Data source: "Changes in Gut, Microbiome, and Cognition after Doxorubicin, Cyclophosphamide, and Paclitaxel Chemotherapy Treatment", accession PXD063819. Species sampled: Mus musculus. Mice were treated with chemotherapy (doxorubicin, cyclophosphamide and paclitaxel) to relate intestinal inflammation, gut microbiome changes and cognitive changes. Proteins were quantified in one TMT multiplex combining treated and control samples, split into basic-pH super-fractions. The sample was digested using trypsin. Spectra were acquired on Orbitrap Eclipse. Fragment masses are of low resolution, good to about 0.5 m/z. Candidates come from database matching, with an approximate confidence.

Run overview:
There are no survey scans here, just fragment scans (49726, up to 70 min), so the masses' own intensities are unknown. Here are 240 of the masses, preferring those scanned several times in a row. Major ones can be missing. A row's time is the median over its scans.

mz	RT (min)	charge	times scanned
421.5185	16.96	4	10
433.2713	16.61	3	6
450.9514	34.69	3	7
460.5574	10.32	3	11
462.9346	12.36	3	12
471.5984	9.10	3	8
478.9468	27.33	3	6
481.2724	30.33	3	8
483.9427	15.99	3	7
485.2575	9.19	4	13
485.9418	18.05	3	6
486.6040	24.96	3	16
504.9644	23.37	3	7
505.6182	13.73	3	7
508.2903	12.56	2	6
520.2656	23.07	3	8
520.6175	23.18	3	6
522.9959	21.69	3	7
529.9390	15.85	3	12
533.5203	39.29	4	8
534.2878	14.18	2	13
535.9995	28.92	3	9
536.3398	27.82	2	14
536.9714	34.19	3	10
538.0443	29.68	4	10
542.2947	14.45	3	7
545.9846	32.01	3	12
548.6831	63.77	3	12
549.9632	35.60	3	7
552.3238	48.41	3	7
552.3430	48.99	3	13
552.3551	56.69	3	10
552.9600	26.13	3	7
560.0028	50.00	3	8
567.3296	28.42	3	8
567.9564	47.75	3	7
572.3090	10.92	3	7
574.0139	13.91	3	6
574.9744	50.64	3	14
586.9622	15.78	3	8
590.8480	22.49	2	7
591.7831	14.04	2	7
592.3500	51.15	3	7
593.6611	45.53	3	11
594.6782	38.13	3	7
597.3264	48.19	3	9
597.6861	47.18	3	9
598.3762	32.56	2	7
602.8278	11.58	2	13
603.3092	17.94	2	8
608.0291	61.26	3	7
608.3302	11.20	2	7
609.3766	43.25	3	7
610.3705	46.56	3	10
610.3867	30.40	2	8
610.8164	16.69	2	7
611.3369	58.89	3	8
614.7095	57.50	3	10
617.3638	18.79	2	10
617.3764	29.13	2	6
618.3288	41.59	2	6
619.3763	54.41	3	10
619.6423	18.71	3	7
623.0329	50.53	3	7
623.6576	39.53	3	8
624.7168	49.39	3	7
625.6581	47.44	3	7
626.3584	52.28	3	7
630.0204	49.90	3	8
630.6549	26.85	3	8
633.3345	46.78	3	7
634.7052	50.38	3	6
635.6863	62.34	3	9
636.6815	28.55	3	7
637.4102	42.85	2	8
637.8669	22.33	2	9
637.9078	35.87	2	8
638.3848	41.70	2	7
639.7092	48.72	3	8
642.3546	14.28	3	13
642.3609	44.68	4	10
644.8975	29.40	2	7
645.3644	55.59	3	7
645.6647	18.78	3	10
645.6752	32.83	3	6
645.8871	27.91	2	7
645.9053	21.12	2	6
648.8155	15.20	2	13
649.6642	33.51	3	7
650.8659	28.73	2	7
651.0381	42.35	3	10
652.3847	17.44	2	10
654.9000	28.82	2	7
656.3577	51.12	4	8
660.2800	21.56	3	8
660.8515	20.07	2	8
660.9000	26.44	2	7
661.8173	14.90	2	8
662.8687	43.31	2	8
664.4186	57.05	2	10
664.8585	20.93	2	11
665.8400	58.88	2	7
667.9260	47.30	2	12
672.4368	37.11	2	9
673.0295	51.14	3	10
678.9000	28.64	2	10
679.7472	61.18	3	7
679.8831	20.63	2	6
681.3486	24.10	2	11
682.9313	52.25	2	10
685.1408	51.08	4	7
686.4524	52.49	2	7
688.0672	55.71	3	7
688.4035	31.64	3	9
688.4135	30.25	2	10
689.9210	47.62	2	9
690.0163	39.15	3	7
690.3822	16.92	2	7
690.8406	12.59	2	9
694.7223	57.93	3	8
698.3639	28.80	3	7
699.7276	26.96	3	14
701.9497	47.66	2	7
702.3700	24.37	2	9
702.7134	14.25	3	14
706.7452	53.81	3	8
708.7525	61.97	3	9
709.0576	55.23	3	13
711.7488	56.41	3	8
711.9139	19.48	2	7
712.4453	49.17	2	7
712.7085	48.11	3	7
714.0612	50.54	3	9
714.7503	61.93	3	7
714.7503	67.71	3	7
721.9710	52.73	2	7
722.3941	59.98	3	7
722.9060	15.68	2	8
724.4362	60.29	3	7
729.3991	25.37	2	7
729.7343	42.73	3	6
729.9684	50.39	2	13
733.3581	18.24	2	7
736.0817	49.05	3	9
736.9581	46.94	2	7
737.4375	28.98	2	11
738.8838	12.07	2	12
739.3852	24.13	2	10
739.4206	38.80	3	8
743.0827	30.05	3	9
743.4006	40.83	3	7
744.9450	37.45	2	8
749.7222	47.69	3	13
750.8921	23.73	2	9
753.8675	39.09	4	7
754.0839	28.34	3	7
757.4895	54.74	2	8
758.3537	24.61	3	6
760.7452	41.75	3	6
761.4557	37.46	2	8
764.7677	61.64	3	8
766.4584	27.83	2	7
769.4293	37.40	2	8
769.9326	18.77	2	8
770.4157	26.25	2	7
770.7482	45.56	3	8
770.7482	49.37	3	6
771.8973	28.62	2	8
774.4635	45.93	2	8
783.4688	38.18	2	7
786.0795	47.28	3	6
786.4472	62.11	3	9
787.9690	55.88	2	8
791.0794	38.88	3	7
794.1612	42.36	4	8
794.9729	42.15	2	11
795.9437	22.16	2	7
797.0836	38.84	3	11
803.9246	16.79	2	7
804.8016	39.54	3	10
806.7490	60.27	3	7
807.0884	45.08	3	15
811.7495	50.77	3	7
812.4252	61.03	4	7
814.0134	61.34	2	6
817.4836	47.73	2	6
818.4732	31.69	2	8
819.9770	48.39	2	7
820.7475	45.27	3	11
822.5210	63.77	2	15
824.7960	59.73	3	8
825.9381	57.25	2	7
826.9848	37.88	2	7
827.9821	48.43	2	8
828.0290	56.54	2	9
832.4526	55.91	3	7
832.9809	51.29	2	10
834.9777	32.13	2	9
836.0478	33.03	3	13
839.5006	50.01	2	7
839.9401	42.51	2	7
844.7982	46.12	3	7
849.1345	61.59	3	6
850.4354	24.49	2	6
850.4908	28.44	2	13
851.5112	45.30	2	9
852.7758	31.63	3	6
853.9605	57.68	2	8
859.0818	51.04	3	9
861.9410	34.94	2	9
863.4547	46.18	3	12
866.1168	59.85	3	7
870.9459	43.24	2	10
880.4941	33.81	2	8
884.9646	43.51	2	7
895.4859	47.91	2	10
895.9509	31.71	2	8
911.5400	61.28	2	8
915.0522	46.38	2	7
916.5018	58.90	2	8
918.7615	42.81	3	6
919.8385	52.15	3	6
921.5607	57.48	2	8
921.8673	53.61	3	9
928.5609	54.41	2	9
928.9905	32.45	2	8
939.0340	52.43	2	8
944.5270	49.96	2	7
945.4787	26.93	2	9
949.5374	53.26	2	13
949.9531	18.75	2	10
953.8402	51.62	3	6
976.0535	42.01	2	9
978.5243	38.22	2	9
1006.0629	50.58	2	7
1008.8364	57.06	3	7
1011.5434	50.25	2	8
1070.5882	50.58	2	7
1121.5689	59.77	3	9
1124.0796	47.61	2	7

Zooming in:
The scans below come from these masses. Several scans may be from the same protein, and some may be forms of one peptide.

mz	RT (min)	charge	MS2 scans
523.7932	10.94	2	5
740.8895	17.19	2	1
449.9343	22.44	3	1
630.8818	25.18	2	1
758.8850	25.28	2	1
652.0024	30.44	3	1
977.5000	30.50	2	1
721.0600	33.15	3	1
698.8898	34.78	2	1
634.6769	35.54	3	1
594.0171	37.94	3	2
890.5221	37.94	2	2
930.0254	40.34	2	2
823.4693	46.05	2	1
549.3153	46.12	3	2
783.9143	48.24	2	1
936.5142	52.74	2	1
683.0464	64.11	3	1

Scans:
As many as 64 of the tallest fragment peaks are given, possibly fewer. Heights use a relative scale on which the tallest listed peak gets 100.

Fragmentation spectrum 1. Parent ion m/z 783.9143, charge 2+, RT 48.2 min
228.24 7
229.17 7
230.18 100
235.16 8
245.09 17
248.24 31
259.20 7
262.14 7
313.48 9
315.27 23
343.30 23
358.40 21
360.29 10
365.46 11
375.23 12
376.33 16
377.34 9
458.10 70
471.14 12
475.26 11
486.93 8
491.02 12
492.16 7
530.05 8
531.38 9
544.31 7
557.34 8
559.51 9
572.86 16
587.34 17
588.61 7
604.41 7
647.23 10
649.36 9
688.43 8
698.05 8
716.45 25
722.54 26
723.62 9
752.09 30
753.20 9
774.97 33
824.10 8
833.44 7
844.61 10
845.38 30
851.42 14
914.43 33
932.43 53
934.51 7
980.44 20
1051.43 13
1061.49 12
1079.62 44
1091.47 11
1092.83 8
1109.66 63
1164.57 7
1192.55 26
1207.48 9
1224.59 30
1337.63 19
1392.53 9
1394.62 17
Assigned peaks:
| m/z | ion |
|---|---|
| 262.14 | y2+ +SR |
| 375.23 | y3+ +L |
| 722.54 | y6+ +SFL |
| 851.42 | y7+ +E |
| 980.44 | y8+ +E |
| 491.02 | y8++ |
| 1109.66 | y9+ +E |
| 1224.59 | y10+ +D |
| 343.30 | b1+ +(tmt)-L |
| 458.10 | b2+ +D |
| 587.34 | b3+ +E |
| 716.45 | b4+ +E |
| 845.38 | b5+ +E |
| 932.43 | b6+ +S |
| 1079.62 | b7+ +F |
| 1192.55 | b8+ +L |
| 1392.53 | b10+ +LS |
| 245.09 | y2-NH3+ |
| 833.44 | y7-H2O+ |
| 1091.47 | y9-H2O+ |
| 1207.48 | y10-NH3+ |
| 914.43 | b6-H2O+ |
| 1061.49 | b7-H2O+ |
| 315.27 | a1+ |
| 559.51 | a3+ |
| 688.43 | a4+ |
| 1164.57 | a8+ |
| 774.97 | prec-H2O++ |
| 723.62 | y6+ M+1 |
ID: (tmt)-LDEEESFLLSR (99%)
Source protein: E3 ubiquitin-protein ligase TRIM31 (Trim31, Q8R0K2)

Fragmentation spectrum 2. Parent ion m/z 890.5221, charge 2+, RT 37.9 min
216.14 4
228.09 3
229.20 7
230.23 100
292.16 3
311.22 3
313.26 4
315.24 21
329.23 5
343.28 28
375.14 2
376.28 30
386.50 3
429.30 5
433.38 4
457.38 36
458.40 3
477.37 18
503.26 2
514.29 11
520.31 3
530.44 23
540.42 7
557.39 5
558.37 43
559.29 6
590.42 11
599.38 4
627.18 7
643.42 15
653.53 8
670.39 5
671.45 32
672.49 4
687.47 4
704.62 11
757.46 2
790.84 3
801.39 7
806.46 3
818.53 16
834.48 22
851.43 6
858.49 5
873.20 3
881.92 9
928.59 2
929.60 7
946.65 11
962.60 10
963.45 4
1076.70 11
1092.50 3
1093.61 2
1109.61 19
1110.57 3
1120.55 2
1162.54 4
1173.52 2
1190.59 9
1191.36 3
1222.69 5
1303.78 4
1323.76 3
Assigned peaks:
| m/z | ion |
|---|---|
| 376.28 | y1+ +K(tmt) |
| 477.37 | y2+ +T |
| 590.42 | y3+ +L |
| 704.62 | y4+ +N |
| 818.53 | y5+ +N |
| 946.65 | y6+ +Q |
| 1109.61 | y7+ +Y |
| 1222.69 | y8+ +I |
| 1323.76 | y9+ +T |
| 343.28 | b1+ +(tmt)-L |
| 457.38 | b2+ +N |
| 558.37 | b3+ +T |
| 671.45 | b4+ +I |
| 834.48 | b5+ +Y |
| 962.60 | b6+ +Q |
| 1076.70 | b7+ +N |
| 1190.59 | b8+ +N |
| 1303.78 | b9+ +L |
| 687.47 | y4-NH3+ |
| 801.39 | y5-NH3+ |
| 928.59 | y6-H2O+ |
| 929.60 | y6-NH3+ |
| 540.42 | b3-H2O+ |
| 315.24 | a1+ |
| 429.30 | a2+ |
| 530.44 | a3+ |
| 643.42 | a4+ |
| 653.53 | b4-H2O+ or y9-H2O++ |
| 458.40 | b2+ M+1 |
| 559.29 | b3+ M+1 |
| 672.49 | b4+ M+1 |
| 963.45 | b6+ M+1 |
| 1110.57 | y7+ M+1 |
ID: (tmt)-LNTIYQNNLTK(tmt) (99%)
Source protein: Glutathione reductase, mitochondrial (Gsr, P47791)

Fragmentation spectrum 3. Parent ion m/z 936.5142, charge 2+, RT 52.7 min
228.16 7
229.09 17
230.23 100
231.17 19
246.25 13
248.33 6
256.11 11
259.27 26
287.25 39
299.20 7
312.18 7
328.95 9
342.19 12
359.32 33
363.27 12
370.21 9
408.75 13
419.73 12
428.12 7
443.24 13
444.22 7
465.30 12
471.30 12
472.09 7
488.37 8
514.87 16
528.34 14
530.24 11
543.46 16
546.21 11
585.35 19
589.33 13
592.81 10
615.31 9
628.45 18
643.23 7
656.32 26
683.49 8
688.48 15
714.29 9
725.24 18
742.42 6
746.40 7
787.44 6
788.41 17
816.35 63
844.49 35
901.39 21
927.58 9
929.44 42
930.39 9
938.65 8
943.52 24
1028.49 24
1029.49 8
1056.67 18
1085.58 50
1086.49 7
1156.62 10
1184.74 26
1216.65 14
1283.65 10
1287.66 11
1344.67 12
Assigned peaks:
| m/z | ion |
|---|---|
| 246.25 | y2+ +AR |
| 359.32 | y3+ +L |
| 488.37 | y4+ +E |
| 589.33 | y5+ +T |
| 688.48 | y6+ +V |
| 787.44 | y7+ +V |
| 844.49 | y8+ +G |
| 943.52 | y9+ +V |
| 1056.67 | y10+ +I |
| 1216.65 | y11+ +C(cam) |
| 1287.66 | y12+ +A |
| 1344.67 | y13+ +G |
| 287.25 | b1+ +(tmt)-G |
| 471.30 | b3+ +PS |
| 528.34 | b4+ +G |
| 585.35 | b5+ +G |
| 656.32 | b6+ +A |
| 816.35 | b7+ +C(cam) |
| 929.44 | b8+ +I |
| 1028.49 | b9+ +V |
| 1085.58 | b10+ +G |
| 1184.74 | b11+ +V |
| 1283.65 | b12+ +V |
| 228.16 | y2-H2O+ |
| 229.09 | y2-NH3+ |
| 342.19 | y3-NH3+ |
| 259.27 | a1+ |
| 443.24 | a3+ |
| 628.45 | a6+ |
| 788.41 | a7+ |
| 1156.62 | a11+ |
| 927.58 | prec-H2O++ |
| 930.39 | b8+ M+1 |
| 1029.49 | b9+ M+1 |
| 1086.49 | b10+ M+1 |
ID: (tmt)-GPSGGAC(cam)IVGVVTELAR (99%)
Source protein: E3 ubiquitin-protein ligase TRIM31 (Trim31, Q8R0K2)

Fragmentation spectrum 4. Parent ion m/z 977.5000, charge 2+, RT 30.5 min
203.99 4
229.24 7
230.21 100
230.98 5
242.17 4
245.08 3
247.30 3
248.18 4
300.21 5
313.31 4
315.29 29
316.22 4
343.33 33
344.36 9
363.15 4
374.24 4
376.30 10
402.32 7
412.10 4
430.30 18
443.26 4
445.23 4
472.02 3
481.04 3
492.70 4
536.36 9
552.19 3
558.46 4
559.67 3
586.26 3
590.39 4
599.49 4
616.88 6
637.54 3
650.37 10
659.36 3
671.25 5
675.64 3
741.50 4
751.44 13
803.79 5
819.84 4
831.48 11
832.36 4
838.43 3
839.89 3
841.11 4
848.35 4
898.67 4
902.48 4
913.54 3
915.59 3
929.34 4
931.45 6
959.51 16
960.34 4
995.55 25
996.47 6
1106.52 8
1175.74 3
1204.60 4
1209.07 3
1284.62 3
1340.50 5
Assigned peaks:
| m/z | ion |
|---|---|
| 376.30 | y1+ +K(tmt) |
| 536.36 | y2+ +C(cam) |
| 650.37 | y3+ +N |
| 751.44 | y4+ +T |
| 995.55 | y6+ +PF |
| 343.33 | b1+ +(tmt)-I |
| 430.30 | b2+ +S |
| 831.48 | b6+ |
| 959.51 | b7+ +Q |
| 1106.52 | y7-NH3+ |
| 315.29 | a1+ |
| 402.32 | a2+ |
| 832.36 | b6+ M+1 |
| 960.34 | b7+ M+1 |
| 996.47 | y6+ M+1 |
ID: (tmt)-ISPSGC(cam)QPFTNC(cam)K(tmt) (99%)
Source protein: E3 ubiquitin-protein ligase TRIM31 (Trim31, Q8R0K2)

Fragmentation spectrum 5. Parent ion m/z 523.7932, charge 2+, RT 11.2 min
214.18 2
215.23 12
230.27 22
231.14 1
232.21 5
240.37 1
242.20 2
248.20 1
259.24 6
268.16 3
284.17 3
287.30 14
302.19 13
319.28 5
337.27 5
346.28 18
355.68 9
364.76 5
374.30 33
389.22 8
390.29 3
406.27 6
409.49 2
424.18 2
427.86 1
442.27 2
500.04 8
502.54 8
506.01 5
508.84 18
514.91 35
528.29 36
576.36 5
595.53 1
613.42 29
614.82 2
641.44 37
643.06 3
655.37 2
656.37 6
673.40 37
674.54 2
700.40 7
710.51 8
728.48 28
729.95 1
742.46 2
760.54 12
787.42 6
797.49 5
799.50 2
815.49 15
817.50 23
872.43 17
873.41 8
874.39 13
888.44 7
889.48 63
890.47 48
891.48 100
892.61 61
Assigned peaks:
| m/z | ion |
|---|---|
| 232.21 | y2+ +GR |
| 319.28 | y3+ +S |
| 406.27 | y4+ +S |
| 576.36 | y6+ +GL |
| 673.40 | y7+ +P |
| 337.27 | y7++ |
| 760.54 | y8+ +S |
| 287.30 | b1+ +(tmt)-G |
| 374.30 | b2+ +S |
| 528.29 | b4+ +PG |
| 641.44 | b5+ +L |
| 728.48 | b6+ +S |
| 815.49 | b7+ +S |
| 872.43 | b8+ +G |
| 215.23 | y2-NH3+ |
| 302.19 | y3-NH3+ |
| 389.22 | y4-NH3+ |
| 655.37 | y7-H2O+ |
| 656.37 | y7-NH3+ |
| 742.46 | y8-H2O+ |
| 710.51 | b6-H2O+ |
| 797.49 | b7-H2O+ |
| 259.24 | a1+ |
| 346.28 | a2+ |
| 613.42 | a5+ |
| 514.91 | prec-H2O++ |
| 390.29 | y4-NH3+ M+1 |
| 674.54 | y7+ M+1 |
| 873.41 | b8+ M+1 |
ID: (tmt)-GSPGLSSGR (99%)
Source protein: E3 ubiquitin-protein ligase TRIM31 (Trim31, Q8R0K2)

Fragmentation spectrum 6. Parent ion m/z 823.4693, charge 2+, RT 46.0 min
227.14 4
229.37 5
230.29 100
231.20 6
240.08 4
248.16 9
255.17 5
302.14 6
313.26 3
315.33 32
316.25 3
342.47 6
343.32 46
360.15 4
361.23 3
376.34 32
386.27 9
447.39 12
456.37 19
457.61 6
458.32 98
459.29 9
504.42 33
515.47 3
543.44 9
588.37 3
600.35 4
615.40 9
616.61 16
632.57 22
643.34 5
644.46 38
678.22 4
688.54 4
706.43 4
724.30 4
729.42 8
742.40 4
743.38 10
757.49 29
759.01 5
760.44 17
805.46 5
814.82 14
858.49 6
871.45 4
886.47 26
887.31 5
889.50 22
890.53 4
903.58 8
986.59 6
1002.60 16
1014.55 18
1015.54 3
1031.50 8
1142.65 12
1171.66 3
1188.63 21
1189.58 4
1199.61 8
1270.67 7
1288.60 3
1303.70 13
Assigned peaks:
| m/z | ion |
|---|---|
| 376.34 | y1+ +K(tmt) |
| 447.39 | y2+ +A |
| 504.42 | y3+ +G |
| 632.57 | y4+ +Q |
| 760.44 | y5+ +Q |
| 889.50 | y6+ +E |
| 1002.60 | y7+ +L |
| 1188.63 | y8+ +W |
| 1303.70 | y9+ +D |
| 343.32 | b1+ +(tmt)-L |
| 458.32 | b2+ +D |
| 644.46 | b3+ +W |
| 757.49 | b4+ +L |
| 886.47 | b5+ +E |
| 1014.55 | b6+ +Q |
| 1142.65 | b7+ +Q |
| 1199.61 | b8+ +G |
| 1270.67 | b9+ +A |
| 615.40 | y4-NH3+ |
| 743.38 | y5-NH3+ |
| 871.45 | y6-H2O+ |
| 315.33 | a1+ |
| 729.42 | a4+ |
| 858.49 | a5+ |
| 986.59 | a6+ |
| 814.82 | prec-H2O++ |
| 459.29 | b2+ M+1 |
| 887.31 | b5+ M+1 |
| 890.53 | y6+ M+1 |
| 1015.54 | b6+ M+1 |
| 1189.58 | y8+ M+1 |
ID: (tmt)-LDWLEQQGAK(tmt) (99%)
Source protein: E3 ubiquitin-protein ligase TRIM31 (Trim31, Q8R0K2)

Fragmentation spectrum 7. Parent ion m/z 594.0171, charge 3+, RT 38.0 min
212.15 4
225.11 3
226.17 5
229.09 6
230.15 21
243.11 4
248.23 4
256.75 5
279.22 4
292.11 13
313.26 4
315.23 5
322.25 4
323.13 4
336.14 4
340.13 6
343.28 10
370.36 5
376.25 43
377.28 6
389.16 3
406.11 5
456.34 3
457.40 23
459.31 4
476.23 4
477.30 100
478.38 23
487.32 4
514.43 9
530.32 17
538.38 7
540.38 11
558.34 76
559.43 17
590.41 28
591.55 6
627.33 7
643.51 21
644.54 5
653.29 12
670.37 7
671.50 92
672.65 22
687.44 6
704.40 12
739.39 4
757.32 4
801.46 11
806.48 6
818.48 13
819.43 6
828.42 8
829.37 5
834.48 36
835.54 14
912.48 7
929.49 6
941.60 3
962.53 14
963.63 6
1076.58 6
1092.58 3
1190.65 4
The same neutral mass as scan 2, at another charge and at about the same time. The peaks in common include scan 2's b6+, b7+, b8+, y1+, y2+, y3+, y4+ and y5+.
Assigned peaks:
| m/z | ion |
|---|---|
| 376.25 | y1+ +K(tmt) |
| 477.30 | y2+ +T |
| 590.41 | y3+ +L |
| 704.40 | y4+ +N |
| 818.48 | y5+ +N |
| 343.28 | b1+ +(tmt)-L |
| 457.40 | b2+ +N |
| 558.34 | b3+ +T |
| 671.50 | b4+ +I |
| 834.48 | b5+ +Y |
| 962.53 | b6+ +Q |
| 1076.58 | b7+ +N |
| 1190.65 | b8+ +N |
| 459.31 | y2-H2O+ |
| 687.44 | y4-NH3+ |
| 801.46 | y5-NH3+ |
| 929.49 | y6-NH3+ |
| 1092.58 | y7-NH3+ |
| 540.38 | b3-H2O+ |
| 315.23 | a1+ |
| 530.32 | a3+ |
| 643.51 | b9-H2O++ or a4+ |
| 653.29 | y9-H2O++ or b4-H2O+ |
| 377.28 | y1+ M+1 |
| 478.38 | y2+ M+1 |
| 559.43 | b3+ M+1 |
| 591.55 | y3+ M+1 |
| 672.65 | b4+ M+1 |
| 819.43 | y5+ M+1 |
| 835.54 | b5+ M+1 |
| 963.63 | b6+ M+1 |
ID: (tmt)-LNTIYQNNLTK(tmt) (99%)
Source protein: Glutathione reductase, mitochondrial (Gsr, P47791)

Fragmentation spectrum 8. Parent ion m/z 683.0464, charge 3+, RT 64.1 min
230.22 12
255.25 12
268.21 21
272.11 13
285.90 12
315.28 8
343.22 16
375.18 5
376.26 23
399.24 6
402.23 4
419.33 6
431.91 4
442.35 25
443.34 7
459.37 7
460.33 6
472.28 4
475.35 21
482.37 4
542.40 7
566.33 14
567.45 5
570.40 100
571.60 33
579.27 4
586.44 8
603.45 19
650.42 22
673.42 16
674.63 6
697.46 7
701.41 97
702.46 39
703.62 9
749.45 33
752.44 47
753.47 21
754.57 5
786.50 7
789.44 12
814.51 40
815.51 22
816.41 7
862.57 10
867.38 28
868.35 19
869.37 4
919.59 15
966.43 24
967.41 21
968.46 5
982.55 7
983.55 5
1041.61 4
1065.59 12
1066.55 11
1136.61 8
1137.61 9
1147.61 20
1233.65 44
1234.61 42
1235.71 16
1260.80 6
Assigned peaks:
| m/z | ion |
|---|---|
| 272.11 | y2+ +PR |
| 419.33 | y3+ +F |
| 566.33 | y4+ +F |
| 752.44 | y6+ +GE |
| 867.38 | y7+ +D |
| 966.43 | y8+ +V |
| 1065.59 | y9+ +V |
| 1136.61 | y10+ +A |
| 1233.65 | y11+ +P |
| 343.22 | b1+ +(tmt)-L |
| 442.35 | b2+ +V |
| 570.40 | b3+ +Q |
| 285.90 | b3++ |
| 701.41 | b4+ +M |
| 814.51 | b5+ +I |
| 982.55 | b7+ +PA |
| 402.23 | y3-NH3+ |
| 315.28 | a1+ |
| 542.40 | a3+ |
| 673.42 | a4+ |
| 786.50 | a5+ |
| 443.34 | b2+ M+1 |
| 567.45 | y4+ M+1 |
| 571.60 | b3+ M+1 |
| 702.46 | b4+ M+1 |
| 753.47 | y6+ M+1 |
| 815.51 | b5+ M+1 |
| 868.35 | y7+ M+1 |
| 983.55 | b7+ M+1 |
| 1234.61 | y11+ M+1 |
ID: (tmt)-LVQMIPAVVDGEFFPR (99%)
Source protein: Carboxylic ester hydrolase (Ces2b, Q6PDB7)

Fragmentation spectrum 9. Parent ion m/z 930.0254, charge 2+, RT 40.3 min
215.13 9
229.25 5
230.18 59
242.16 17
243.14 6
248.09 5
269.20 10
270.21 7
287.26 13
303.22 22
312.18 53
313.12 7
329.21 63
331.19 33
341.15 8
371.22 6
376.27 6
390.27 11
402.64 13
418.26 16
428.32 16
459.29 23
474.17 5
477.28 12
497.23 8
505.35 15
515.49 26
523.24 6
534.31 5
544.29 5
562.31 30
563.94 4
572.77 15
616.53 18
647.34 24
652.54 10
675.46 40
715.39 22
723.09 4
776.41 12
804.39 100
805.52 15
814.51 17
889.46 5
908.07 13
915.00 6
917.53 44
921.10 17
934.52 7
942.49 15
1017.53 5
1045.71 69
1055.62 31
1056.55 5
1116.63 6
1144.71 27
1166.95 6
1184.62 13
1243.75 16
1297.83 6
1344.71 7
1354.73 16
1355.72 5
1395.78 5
Assigned peaks:
| m/z | ion |
|---|---|
| 329.21 | y3+ +PGR |
| 428.32 | y4+ +V |
| 515.49 | y5+ +S |
| 616.53 | y6+ +T |
| 715.39 | y7+ +V |
| 814.51 | y8+ +V |
| 942.49 | y9+ +Q |
| 1055.62 | y10+ +L |
| 1184.62 | y11+ +E |
| 1297.83 | y12+ +L |
| 1354.73 | y13+ +G |
| 331.19 | b1+ +(tmt)-T |
| 418.26 | b2+ +S |
| 505.35 | b3+ +S |
| 562.31 | b4+ +G |
| 675.46 | b5+ +L |
| 804.39 | b6+ +E |
| 917.53 | b7+ +L |
| 1045.71 | b8+ +Q |
| 1144.71 | b9+ +V |
| 1243.75 | b10+ +V |
| 1344.71 | b11+ +T |
| 215.13 | y2-NH3+ |
| 312.18 | y3-NH3+ |
| 497.23 | y5-H2O+ |
| 544.29 | b4-H2O+ |
| 303.22 | a1+ |
| 390.27 | a2+ |
| 477.28 | a3+ |
| 534.31 | a4+ |
| 647.34 | a5+ |
| 776.41 | a6+ |
| 889.46 | a7+ |
| 1017.53 | a8+ |
| 1116.63 | a9+ |
| 921.10 | prec-H2O++ |
| 805.52 | b6+ M+1 |
| 1056.55 | y10+ M+1 |
| 1355.72 | y13+ M+1 |
ID: (tmt)-TSSGLELQVVTSVPGR (99%)
Source protein: Glutathione reductase, mitochondrial (Gsr, P47791)

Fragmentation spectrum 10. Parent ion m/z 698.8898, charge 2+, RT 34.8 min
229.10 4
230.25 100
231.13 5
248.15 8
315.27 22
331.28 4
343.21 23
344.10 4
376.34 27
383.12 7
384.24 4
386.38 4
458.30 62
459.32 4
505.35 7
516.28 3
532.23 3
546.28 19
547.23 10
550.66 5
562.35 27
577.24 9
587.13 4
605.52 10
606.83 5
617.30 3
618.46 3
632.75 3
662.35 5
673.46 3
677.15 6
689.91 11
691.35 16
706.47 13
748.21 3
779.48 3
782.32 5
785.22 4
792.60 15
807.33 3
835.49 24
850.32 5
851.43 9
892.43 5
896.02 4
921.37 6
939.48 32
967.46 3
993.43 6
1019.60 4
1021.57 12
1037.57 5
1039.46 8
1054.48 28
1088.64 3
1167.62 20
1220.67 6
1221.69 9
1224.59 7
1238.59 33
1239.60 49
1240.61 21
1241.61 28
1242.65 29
Assigned peaks:
| m/z | ion |
|---|---|
| 376.34 | y1+ +K(tmt) |
| 505.35 | y2+ +E |
| 562.35 | y3+ +G |
| 691.35 | y4+ +E |
| 792.60 | y5+ +T |
| 939.48 | y6+ +F |
| 1054.48 | y7+ +D |
| 343.21 | b1+ +(tmt)-L |
| 458.30 | b2+ +D |
| 605.52 | b3+ +F |
| 706.47 | b4+ +T |
| 835.49 | b5+ +E |
| 892.43 | b6+ +G |
| 1021.57 | b7+ +E |
| 673.46 | y4-H2O+ |
| 1037.57 | y7-NH3+ |
| 315.27 | a1+ |
| 577.24 | a3+ |
| 689.91 | prec-H2O++ |
| 459.32 | b2+ M+1 |
ID: (tmt)-LDFTEGEK(tmt) (99%)
Source protein: Carboxylic ester hydrolase (Ces2b, Q6PDB7)

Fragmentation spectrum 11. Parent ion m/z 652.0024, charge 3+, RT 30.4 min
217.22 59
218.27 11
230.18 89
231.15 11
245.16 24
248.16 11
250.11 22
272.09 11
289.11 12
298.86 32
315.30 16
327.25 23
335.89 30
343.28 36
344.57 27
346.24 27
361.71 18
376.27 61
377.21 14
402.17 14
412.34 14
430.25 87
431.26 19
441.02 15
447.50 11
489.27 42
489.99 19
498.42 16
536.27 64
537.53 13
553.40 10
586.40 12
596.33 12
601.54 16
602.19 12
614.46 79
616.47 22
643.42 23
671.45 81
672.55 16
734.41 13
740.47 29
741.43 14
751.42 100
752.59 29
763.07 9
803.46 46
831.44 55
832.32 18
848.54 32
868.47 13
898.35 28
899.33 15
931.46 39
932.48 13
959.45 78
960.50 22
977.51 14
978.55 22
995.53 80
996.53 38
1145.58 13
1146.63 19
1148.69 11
The same neutral mass as scan 4, at another charge and at about the same time. The peaks in common include scan 4's b1+, b2+, b6+, b7+, y1+, y2+, y4+ and y6+.
Assigned peaks:
| m/z | ion |
|---|---|
| 376.27 | y1+ +K(tmt) |
| 536.27 | y2+ +C(cam) |
| 751.42 | y4+ +TN |
| 898.35 | y5+ +F |
| 995.53 | y6+ +P |
| 498.42 | y6++ |
| 763.07 | y11++ |
| 343.28 | b1+ +(tmt)-I |
| 430.25 | b2+ +S |
| 614.46 | b4+ +PS |
| 831.44 | b6+ +GC(cam) |
| 959.45 | b7+ +Q |
| 734.41 | y4-NH3+ |
| 977.51 | y6-H2O+ |
| 978.55 | y6-NH3+ |
| 553.40 | y7-H2O++ |
| 412.34 | b2-H2O+ |
| 596.33 | b4-H2O+ |
| 315.30 | a1+ |
| 586.40 | a4+ |
| 643.42 | a5+ |
| 377.21 | y1+ M+1 |
| 431.26 | b2+ M+1 |
| 752.59 | y4+ M+1 |
| 832.32 | b6+ M+1 |
| 899.33 | y5+ M+1 |
| 960.50 | b7+ M+1 |
| 996.53 | y6+ M+1 |
ID: (tmt)-ISPSGC(cam)QPFTNC(cam)K(tmt) (99%)
Source protein: E3 ubiquitin-protein ligase TRIM31 (Trim31, Q8R0K2)

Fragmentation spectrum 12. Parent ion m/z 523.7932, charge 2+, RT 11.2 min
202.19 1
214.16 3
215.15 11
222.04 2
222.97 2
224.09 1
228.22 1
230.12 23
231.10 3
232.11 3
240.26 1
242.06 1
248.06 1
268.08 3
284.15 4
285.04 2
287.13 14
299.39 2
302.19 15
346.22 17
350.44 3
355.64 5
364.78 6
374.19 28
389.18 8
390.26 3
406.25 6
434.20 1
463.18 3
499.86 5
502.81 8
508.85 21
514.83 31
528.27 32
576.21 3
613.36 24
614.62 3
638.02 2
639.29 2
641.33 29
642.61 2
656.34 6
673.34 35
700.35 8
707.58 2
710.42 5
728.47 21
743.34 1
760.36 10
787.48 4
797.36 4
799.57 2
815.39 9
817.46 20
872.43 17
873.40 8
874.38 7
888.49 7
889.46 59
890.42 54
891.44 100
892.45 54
The same precursor as scan 5 and at about the same time. Recurring here: scan 5's b6+, b7+, b8+, y2+, y4+, y6+, y7+ and y8+.
Assigned peaks:
| m/z | ion |
|---|---|
| 232.11 | y2+ +GR |
| 406.25 | y4+ +SS |
| 576.21 | y6+ +GL |
| 673.34 | y7+ +P |
| 760.36 | y8+ +S |
| 287.13 | b1+ +(tmt)-G |
| 374.19 | b2+ +S |
| 528.27 | b4+ +PG |
| 641.33 | b5+ +L |
| 728.47 | b6+ +S |
| 815.39 | b7+ +S |
| 872.43 | b8+ +G |
| 214.16 | y2-H2O+ |
| 215.15 | y2-NH3+ |
| 302.19 | y3-NH3+ |
| 389.18 | y4-NH3+ |
| 656.34 | y7-NH3+ |
| 710.42 | b6-H2O+ |
| 797.36 | b7-H2O+ |
| 346.22 | a2+ |
| 613.36 | a5+ |
| 700.35 | a6+ |
| 787.48 | a7+ |
| 514.83 | prec-H2O++ |
| 390.26 | y4-NH3+ M+1 |
| 873.40 | b8+ M+1 |
ID: (tmt)-GSPGLSSGR (99%)
Source protein: E3 ubiquitin-protein ligase TRIM31 (Trim31, Q8R0K2)

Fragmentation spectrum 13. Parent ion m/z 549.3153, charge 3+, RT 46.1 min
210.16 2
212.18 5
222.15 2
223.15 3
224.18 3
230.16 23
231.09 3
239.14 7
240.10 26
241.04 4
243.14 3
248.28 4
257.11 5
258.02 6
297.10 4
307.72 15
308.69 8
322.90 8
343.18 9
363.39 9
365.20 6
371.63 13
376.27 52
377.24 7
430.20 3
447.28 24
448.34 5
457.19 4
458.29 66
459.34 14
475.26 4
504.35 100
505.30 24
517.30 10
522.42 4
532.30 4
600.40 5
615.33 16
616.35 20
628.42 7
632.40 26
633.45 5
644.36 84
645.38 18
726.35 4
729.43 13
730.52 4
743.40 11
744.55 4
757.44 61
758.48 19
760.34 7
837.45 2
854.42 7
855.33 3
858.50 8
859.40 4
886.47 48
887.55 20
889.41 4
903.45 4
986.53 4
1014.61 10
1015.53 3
The same neutral mass as scan 6, in a different charge state and at about the same time. Recurring here: that scan's b4+, b5+, b6+, y1+, y2+, y3+, y4+ and y6+.
Assigned peaks:
| m/z | ion |
|---|---|
| 376.27 | y1+ +K(tmt) |
| 447.28 | y2+ +A |
| 504.35 | y3+ +G |
| 632.40 | y4+ +Q |
| 889.41 | y6+ +EQ |
| 343.18 | b1+ +(tmt)-L |
| 458.29 | b2+ +D |
| 644.36 | b3+ +W |
| 322.90 | b3++ |
| 757.44 | b4+ +L |
| 886.47 | b5+ +E |
| 1014.61 | b6+ +Q |
| 600.40 | b8++ +QG |
| 615.33 | y4-NH3+ |
| 743.40 | y5-NH3+ |
| 616.35 | a3+ |
| 729.43 | a4+ |
| 377.24 | y1+ M+1 |
| 448.34 | y2+ M+1 |
| 459.34 | b2+ M+1 |
| 505.30 | y3+ M+1 |
| 633.45 | y4+ M+1 |
| 645.38 | b3+ M+1 |
| 744.55 | y5-NH3+ M+1 |
| 758.48 | b4+ M+1 |
| 887.55 | b5+ M+1 |
| 1015.53 | b6+ M+1 |
ID: (tmt)-LDWLEQQGAK(tmt) (99%)
Source protein: E3 ubiquitin-protein ligase TRIM31 (Trim31, Q8R0K2)

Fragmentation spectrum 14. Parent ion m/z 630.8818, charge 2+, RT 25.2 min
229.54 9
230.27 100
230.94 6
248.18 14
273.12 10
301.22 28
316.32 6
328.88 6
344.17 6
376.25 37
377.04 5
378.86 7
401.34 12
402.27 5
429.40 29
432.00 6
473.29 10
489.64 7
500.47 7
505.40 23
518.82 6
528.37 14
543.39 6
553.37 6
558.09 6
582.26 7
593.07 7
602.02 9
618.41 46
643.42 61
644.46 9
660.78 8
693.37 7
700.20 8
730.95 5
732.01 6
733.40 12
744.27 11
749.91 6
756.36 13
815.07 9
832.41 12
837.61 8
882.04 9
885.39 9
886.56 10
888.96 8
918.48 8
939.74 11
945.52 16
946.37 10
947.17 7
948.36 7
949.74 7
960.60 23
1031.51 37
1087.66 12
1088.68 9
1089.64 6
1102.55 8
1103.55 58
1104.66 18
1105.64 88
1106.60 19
Assigned peaks:
| m/z | ion |
|---|---|
| 376.25 | y1+ +K(tmt) |
| 505.40 | y2+ +E |
| 618.41 | y3+ +L |
| 733.40 | y4+ +D |
| 832.41 | y5+ +V |
| 960.60 | y6+ +Q |
| 301.22 | b1+ +(tmt)-A |
| 429.40 | b2+ +Q |
| 528.37 | b3+ +V |
| 643.42 | b4+ +D |
| 756.36 | b5+ +L |
| 885.39 | b6+ +E |
| 273.12 | a1+ |
| 401.34 | a2+ |
| 500.47 | a3+ |
| 644.46 | b4+ M+1 |
ID: (tmt)-AQVDLEK(tmt) (99%)
Source protein: E3 ubiquitin-protein ligase TRIM31 (Trim31, Q8R0K2)

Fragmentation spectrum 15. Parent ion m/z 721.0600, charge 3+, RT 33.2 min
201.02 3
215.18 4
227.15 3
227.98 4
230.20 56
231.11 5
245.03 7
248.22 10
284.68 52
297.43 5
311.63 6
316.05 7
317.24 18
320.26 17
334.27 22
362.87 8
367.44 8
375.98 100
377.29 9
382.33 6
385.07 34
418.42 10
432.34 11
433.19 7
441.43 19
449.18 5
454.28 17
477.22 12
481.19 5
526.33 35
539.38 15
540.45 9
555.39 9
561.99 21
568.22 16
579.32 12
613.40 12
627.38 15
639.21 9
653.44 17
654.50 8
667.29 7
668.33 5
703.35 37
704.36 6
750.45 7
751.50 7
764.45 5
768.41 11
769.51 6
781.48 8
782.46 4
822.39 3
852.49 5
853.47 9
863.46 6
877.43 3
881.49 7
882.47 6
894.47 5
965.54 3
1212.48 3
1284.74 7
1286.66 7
Assigned peaks:
| m/z | ion |
|---|---|
| 539.38 | y2+ +YK(tmt) |
| 653.44 | y3+ +N |
| 781.48 | y4+ +Q |
| 852.49 | y5+ +A |
| 526.33 | y7++ +EA |
| 317.24 | b1+ +(tmt)-S |
| 454.28 | b2+ +H |
| 568.22 | b3+ +N |
| 284.68 | b3++ |
| 667.29 | b4+ +V |
| 334.27 | b4++ |
| 768.41 | b5+ +T |
| 385.07 | b5++ |
| 881.49 | b6+ +L |
| 441.43 | b6++ |
| 555.39 | b8++ +ID |
| 764.45 | y4-NH3+ |
| 750.45 | b5-H2O+ |
| 863.46 | b6-H2O+ |
| 853.47 | a6+ |
| 654.50 | y3+ M+1 |
| 769.51 | b5+ M+1 |
| 782.46 | y4+ M+1 |
ID: (tmt)-SHNVTLIDEAAQNYK(tmt) (99%)
Source protein: E3 ubiquitin-protein ligase TRIM31 (Trim31, Q8R0K2)

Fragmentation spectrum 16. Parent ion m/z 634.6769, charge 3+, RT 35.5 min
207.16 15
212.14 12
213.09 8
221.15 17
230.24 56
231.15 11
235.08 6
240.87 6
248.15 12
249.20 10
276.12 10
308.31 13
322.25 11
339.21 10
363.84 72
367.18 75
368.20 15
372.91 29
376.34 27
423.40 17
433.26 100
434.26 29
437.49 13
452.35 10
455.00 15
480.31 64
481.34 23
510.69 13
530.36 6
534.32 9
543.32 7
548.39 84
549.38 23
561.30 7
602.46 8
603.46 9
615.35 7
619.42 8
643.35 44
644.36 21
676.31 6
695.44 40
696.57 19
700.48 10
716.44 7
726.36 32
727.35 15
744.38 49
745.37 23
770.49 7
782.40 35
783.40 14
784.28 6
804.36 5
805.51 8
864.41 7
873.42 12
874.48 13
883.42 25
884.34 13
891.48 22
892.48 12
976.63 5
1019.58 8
Assigned peaks:
| m/z | ion |
|---|---|
| 376.34 | y1+ +K(tmt) |
| 433.26 | y2+ +G |
| 548.39 | y3+ +D |
| 695.44 | y4+ +F |
| 782.40 | y5+ +S |
| 883.42 | y6+ +T |
| 367.18 | b1+ +(tmt)-H |
| 480.31 | b2+ +I |
| 240.87 | b2++ |
| 643.35 | b3+ +Y |
| 322.25 | b3++ |
| 744.38 | b4+ +T |
| 372.91 | b4++ |
| 891.48 | b5+ +F |
| 1019.58 | b6+ +Q |
| 561.30 | b7++ +T |
| 530.36 | y3-H2O+ |
| 873.42 | b5-H2O+ |
| 339.21 | a1+ |
| 452.35 | a2+ |
| 615.35 | a3+ |
| 716.44 | a4+ |
| 726.36 | b4-H2O+ or b10-H2O++ |
| 368.20 | b1+ M+1 |
| 434.26 | y2+ M+1 |
| 481.34 | b2+ M+1 |
| 549.38 | y3+ M+1 |
| 644.36 | b3+ M+1 |
| 696.57 | y4+ M+1 |
| 745.37 | b4+ M+1 |
| 783.40 | y5+ M+1 |
| 884.34 | y6+ M+1 |
| 892.48 | b5+ M+1 |
ID: (tmt)-HIYTFQTSFDGK(tmt) (99%)
Source protein: E3 ubiquitin-protein ligase TRIM31 (Trim31, Q8R0K2)

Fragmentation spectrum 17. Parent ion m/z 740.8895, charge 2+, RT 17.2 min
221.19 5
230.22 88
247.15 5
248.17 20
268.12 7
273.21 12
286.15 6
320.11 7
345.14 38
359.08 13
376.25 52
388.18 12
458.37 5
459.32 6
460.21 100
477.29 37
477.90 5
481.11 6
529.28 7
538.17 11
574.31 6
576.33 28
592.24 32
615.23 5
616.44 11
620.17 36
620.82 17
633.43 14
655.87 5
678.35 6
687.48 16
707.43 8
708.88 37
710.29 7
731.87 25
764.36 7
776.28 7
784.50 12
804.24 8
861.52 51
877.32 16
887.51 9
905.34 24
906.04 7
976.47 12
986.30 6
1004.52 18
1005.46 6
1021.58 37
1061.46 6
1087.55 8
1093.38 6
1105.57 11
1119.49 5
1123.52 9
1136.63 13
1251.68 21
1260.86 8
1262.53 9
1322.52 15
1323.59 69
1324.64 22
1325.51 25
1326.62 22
Assigned peaks:
| m/z | ion |
|---|---|
| 376.25 | y1+ +K(tmt) |
| 477.29 | y2+ +T |
| 576.33 | y3+ +V |
| 764.36 | y5+ +ST |
| 861.52 | y6+ +P |
| 1021.58 | y7+ +C(cam) |
| 1136.63 | y8+ +D |
| 345.14 | b1+ +(tmt)-D |
| 460.21 | b2+ +D |
| 620.17 | b3+ +C(cam) |
| 804.24 | b5+ +PS |
| 905.34 | b6+ +T |
| 1105.57 | b8+ +VT |
| 459.32 | y2-H2O+ |
| 1119.49 | y8-NH3+ |
| 986.30 | b7-H2O+ |
| 1087.55 | b8-H2O+ |
| 592.24 | a3+ |
| 776.28 | a5+ |
| 877.32 | a6+ |
| 976.47 | a7+ |
| 1004.52 | b7+ or y7-NH3+ |
| 731.87 | prec-H2O++ |
ID: (tmt)-DDC(cam)PSTVTK(tmt) (99%)
Source protein: Resistin-like gamma (Retnlg, Q8K426)

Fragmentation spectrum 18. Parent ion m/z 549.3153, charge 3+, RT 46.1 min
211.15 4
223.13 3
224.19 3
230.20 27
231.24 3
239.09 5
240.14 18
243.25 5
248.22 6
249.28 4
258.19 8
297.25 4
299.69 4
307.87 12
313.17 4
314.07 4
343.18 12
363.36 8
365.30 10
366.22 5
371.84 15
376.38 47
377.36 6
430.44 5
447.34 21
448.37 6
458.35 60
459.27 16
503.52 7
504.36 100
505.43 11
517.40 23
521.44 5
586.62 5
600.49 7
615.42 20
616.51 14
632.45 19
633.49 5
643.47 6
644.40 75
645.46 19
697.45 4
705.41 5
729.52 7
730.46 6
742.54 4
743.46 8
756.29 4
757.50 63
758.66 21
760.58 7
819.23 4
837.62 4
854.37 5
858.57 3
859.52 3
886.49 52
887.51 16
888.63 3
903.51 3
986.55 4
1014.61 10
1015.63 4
The same precursor as scan 13 and at about the same time. The peaks in common include scan 13's b4+, b5+, b6+, b8++, y1+, y2+, y3+ and y4+.
Assigned peaks:
| m/z | ion |
|---|---|
| 376.38 | y1+ +K(tmt) |
| 447.34 | y2+ +A |
| 224.19 | y2++ |
| 504.36 | y3+ +G |
| 632.45 | y4+ +Q |
| 760.58 | y5+ +Q |
| 343.18 | b1+ +(tmt)-L |
| 458.35 | b2+ +D |
| 644.40 | b3+ +W |
| 757.50 | b4+ +L |
| 886.49 | b5+ +E |
| 1014.61 | b6+ +Q |
| 600.49 | b8++ +QG |
| 615.42 | y4-NH3+ |
| 743.46 | y5-NH3+ |
| 729.52 | a4+ |
| 377.36 | y1+ M+1 |
| 448.37 | y2+ M+1 |
| 459.27 | b2+ M+1 |
| 505.43 | y3+ M+1 |
| 633.49 | y4+ M+1 |
| 645.46 | b3+ M+1 |
| 758.66 | b4+ M+1 |
| 887.51 | b5+ M+1 |
| 1015.63 | b6+ M+1 |
ID: (tmt)-LDWLEQQGAK(tmt) (99%)
Source protein: E3 ubiquitin-protein ligase TRIM31 (Trim31, Q8R0K2)

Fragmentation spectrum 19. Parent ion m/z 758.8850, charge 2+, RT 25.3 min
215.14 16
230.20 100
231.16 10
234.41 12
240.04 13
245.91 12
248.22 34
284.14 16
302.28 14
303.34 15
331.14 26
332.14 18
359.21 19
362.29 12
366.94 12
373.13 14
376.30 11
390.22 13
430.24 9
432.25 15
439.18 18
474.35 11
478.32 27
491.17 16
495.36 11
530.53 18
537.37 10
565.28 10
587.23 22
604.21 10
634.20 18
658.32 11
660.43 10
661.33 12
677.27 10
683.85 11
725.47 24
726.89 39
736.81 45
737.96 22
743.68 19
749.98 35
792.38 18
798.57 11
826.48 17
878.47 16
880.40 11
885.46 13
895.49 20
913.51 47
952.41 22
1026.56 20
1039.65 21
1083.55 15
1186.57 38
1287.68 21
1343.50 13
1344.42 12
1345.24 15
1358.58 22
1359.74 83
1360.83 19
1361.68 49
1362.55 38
Assigned peaks:
| m/z | ion |
|---|---|
| 390.22 | y4+ |
| 491.17 | y5+ +T |
| 604.21 | y6+ +I |
| 792.38 | y8+ +TS |
| 952.41 | y9+ +C(cam) |
| 1039.65 | y10+ +S |
| 1186.57 | y11+ +F |
| 331.14 | b1+ +(tmt)-T |
| 478.32 | b2+ +F |
| 565.28 | b3+ +S |
| 725.47 | b4+ +C(cam) |
| 826.48 | b5+ +T |
| 913.51 | b6+ +S |
| 1026.56 | b7+ +I |
| 215.14 | y2-NH3+ |
| 373.13 | y4-NH3+ |
| 474.35 | y5-NH3+ |
| 895.49 | b6-H2O+ |
| 303.34 | a1+ |
| 537.37 | a3+ |
| 798.57 | a5+ |
| 749.98 | prec-H2O++ |
ID: (tmt)-TFSC(cam)TSITASGR (99%)
Source protein: Resistin-like gamma (Retnlg, Q8K426)

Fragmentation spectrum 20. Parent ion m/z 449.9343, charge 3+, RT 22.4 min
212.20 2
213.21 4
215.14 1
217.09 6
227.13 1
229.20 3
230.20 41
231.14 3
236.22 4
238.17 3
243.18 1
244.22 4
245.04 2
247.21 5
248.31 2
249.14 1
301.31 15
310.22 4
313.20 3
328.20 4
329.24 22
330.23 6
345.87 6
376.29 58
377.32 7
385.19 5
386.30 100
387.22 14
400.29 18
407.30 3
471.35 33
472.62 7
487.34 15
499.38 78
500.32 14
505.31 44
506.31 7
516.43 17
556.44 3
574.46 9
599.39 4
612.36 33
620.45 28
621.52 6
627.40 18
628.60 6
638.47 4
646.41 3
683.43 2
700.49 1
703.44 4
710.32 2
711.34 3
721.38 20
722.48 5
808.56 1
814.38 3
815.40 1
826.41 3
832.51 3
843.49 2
Assigned peaks:
| m/z | ion |
|---|---|
| 376.29 | y1+ +K(tmt) |
| 505.31 | y2+ +E |
| 620.45 | y3+ +D |
| 721.38 | y4+ +T |
| 329.24 | b1+ +(tmt)-V |
| 386.30 | b2+ +G |
| 499.38 | b3+ +I |
| 627.40 | b4+ +Q |
| 843.49 | b6+ +TD |
| 703.44 | y4-H2O+ |
| 826.41 | b6-NH3+ |
| 301.31 | a1+ |
| 471.35 | a3+ |
| 377.32 | y1+ M+1 |
| 387.22 | b2+ M+1 |
| 500.32 | b3+ M+1 |
| 506.31 | y2+ M+1 |
| 621.52 | y3+ M+1 |
| 722.48 | y4+ M+1 |
ID: (tmt)-VGIQTDEK(tmt) (99%)
Source protein: Glutathione reductase, mitochondrial (Gsr, P47791)

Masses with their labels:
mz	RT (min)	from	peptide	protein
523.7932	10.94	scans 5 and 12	(tmt)-GSPGLSSGR	Trim31
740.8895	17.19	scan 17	(tmt)-DDC(cam)PSTVTK(tmt)	Retnlg
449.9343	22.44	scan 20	(tmt)-VGIQTDEK(tmt)	Gsr
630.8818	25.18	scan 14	(tmt)-AQVDLEK(tmt)	Trim31
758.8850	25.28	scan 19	(tmt)-TFSC(cam)TSITASGR	Retnlg
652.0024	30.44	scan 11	(tmt)-ISPSGC(cam)QPFTNC(cam)K(tmt)	Trim31
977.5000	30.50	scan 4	(tmt)-ISPSGC(cam)QPFTNC(cam)K(tmt)	Trim31
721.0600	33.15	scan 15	(tmt)-SHNVTLIDEAAQNYK(tmt)	Trim31
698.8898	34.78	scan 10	(tmt)-LDFTEGEK(tmt)	Ces2b
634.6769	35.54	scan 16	(tmt)-HIYTFQTSFDGK(tmt)	Trim31
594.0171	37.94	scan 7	(tmt)-LNTIYQNNLTK(tmt)	Gsr
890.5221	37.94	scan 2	(tmt)-LNTIYQNNLTK(tmt)	Gsr
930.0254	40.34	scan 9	(tmt)-TSSGLELQVVTSVPGR	Gsr
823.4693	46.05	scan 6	(tmt)-LDWLEQQGAK(tmt)	Trim31
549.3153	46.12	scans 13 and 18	(tmt)-LDWLEQQGAK(tmt)	Trim31
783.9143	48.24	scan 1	(tmt)-LDEEESFLLSR	Trim31
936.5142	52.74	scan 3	(tmt)-GPSGGAC(cam)IVGVVTELAR	Trim31
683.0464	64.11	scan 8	(tmt)-LVQMIPAVVDGEFFPR	Ces2b

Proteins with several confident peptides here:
- Scans 1, 3, 4, 5, 6, 11, 12, 13, 14, 15, 16 and 18: 8 peptides of E3 ubiquitin-protein ligase TRIM31 (Trim31, Q8R0K2). These scans cover residues 124-138, 171-177, 191-211, 382-390, 399-415, 433-445 and 478-489 of its 507 residues.
- Scans 2, 7, 9 and 20: 3 peptides of Glutathione reductase, mitochondrial (Gsr, P47791). These scans cover residues 132-142, 279-294 and 325-332 of its 500 residues.
- Scans 8 and 10: 2 peptides of Carboxylic ester hydrolase (Ces2b, Q6PDB7). These scans cover residues 303-318 and 471-478 of its 556 residues.
- Scans 17 and 19: 2 peptides of Resistin-like gamma (Retnlg, Q8K426). These scans cover residues 49-69 of its 117 residues.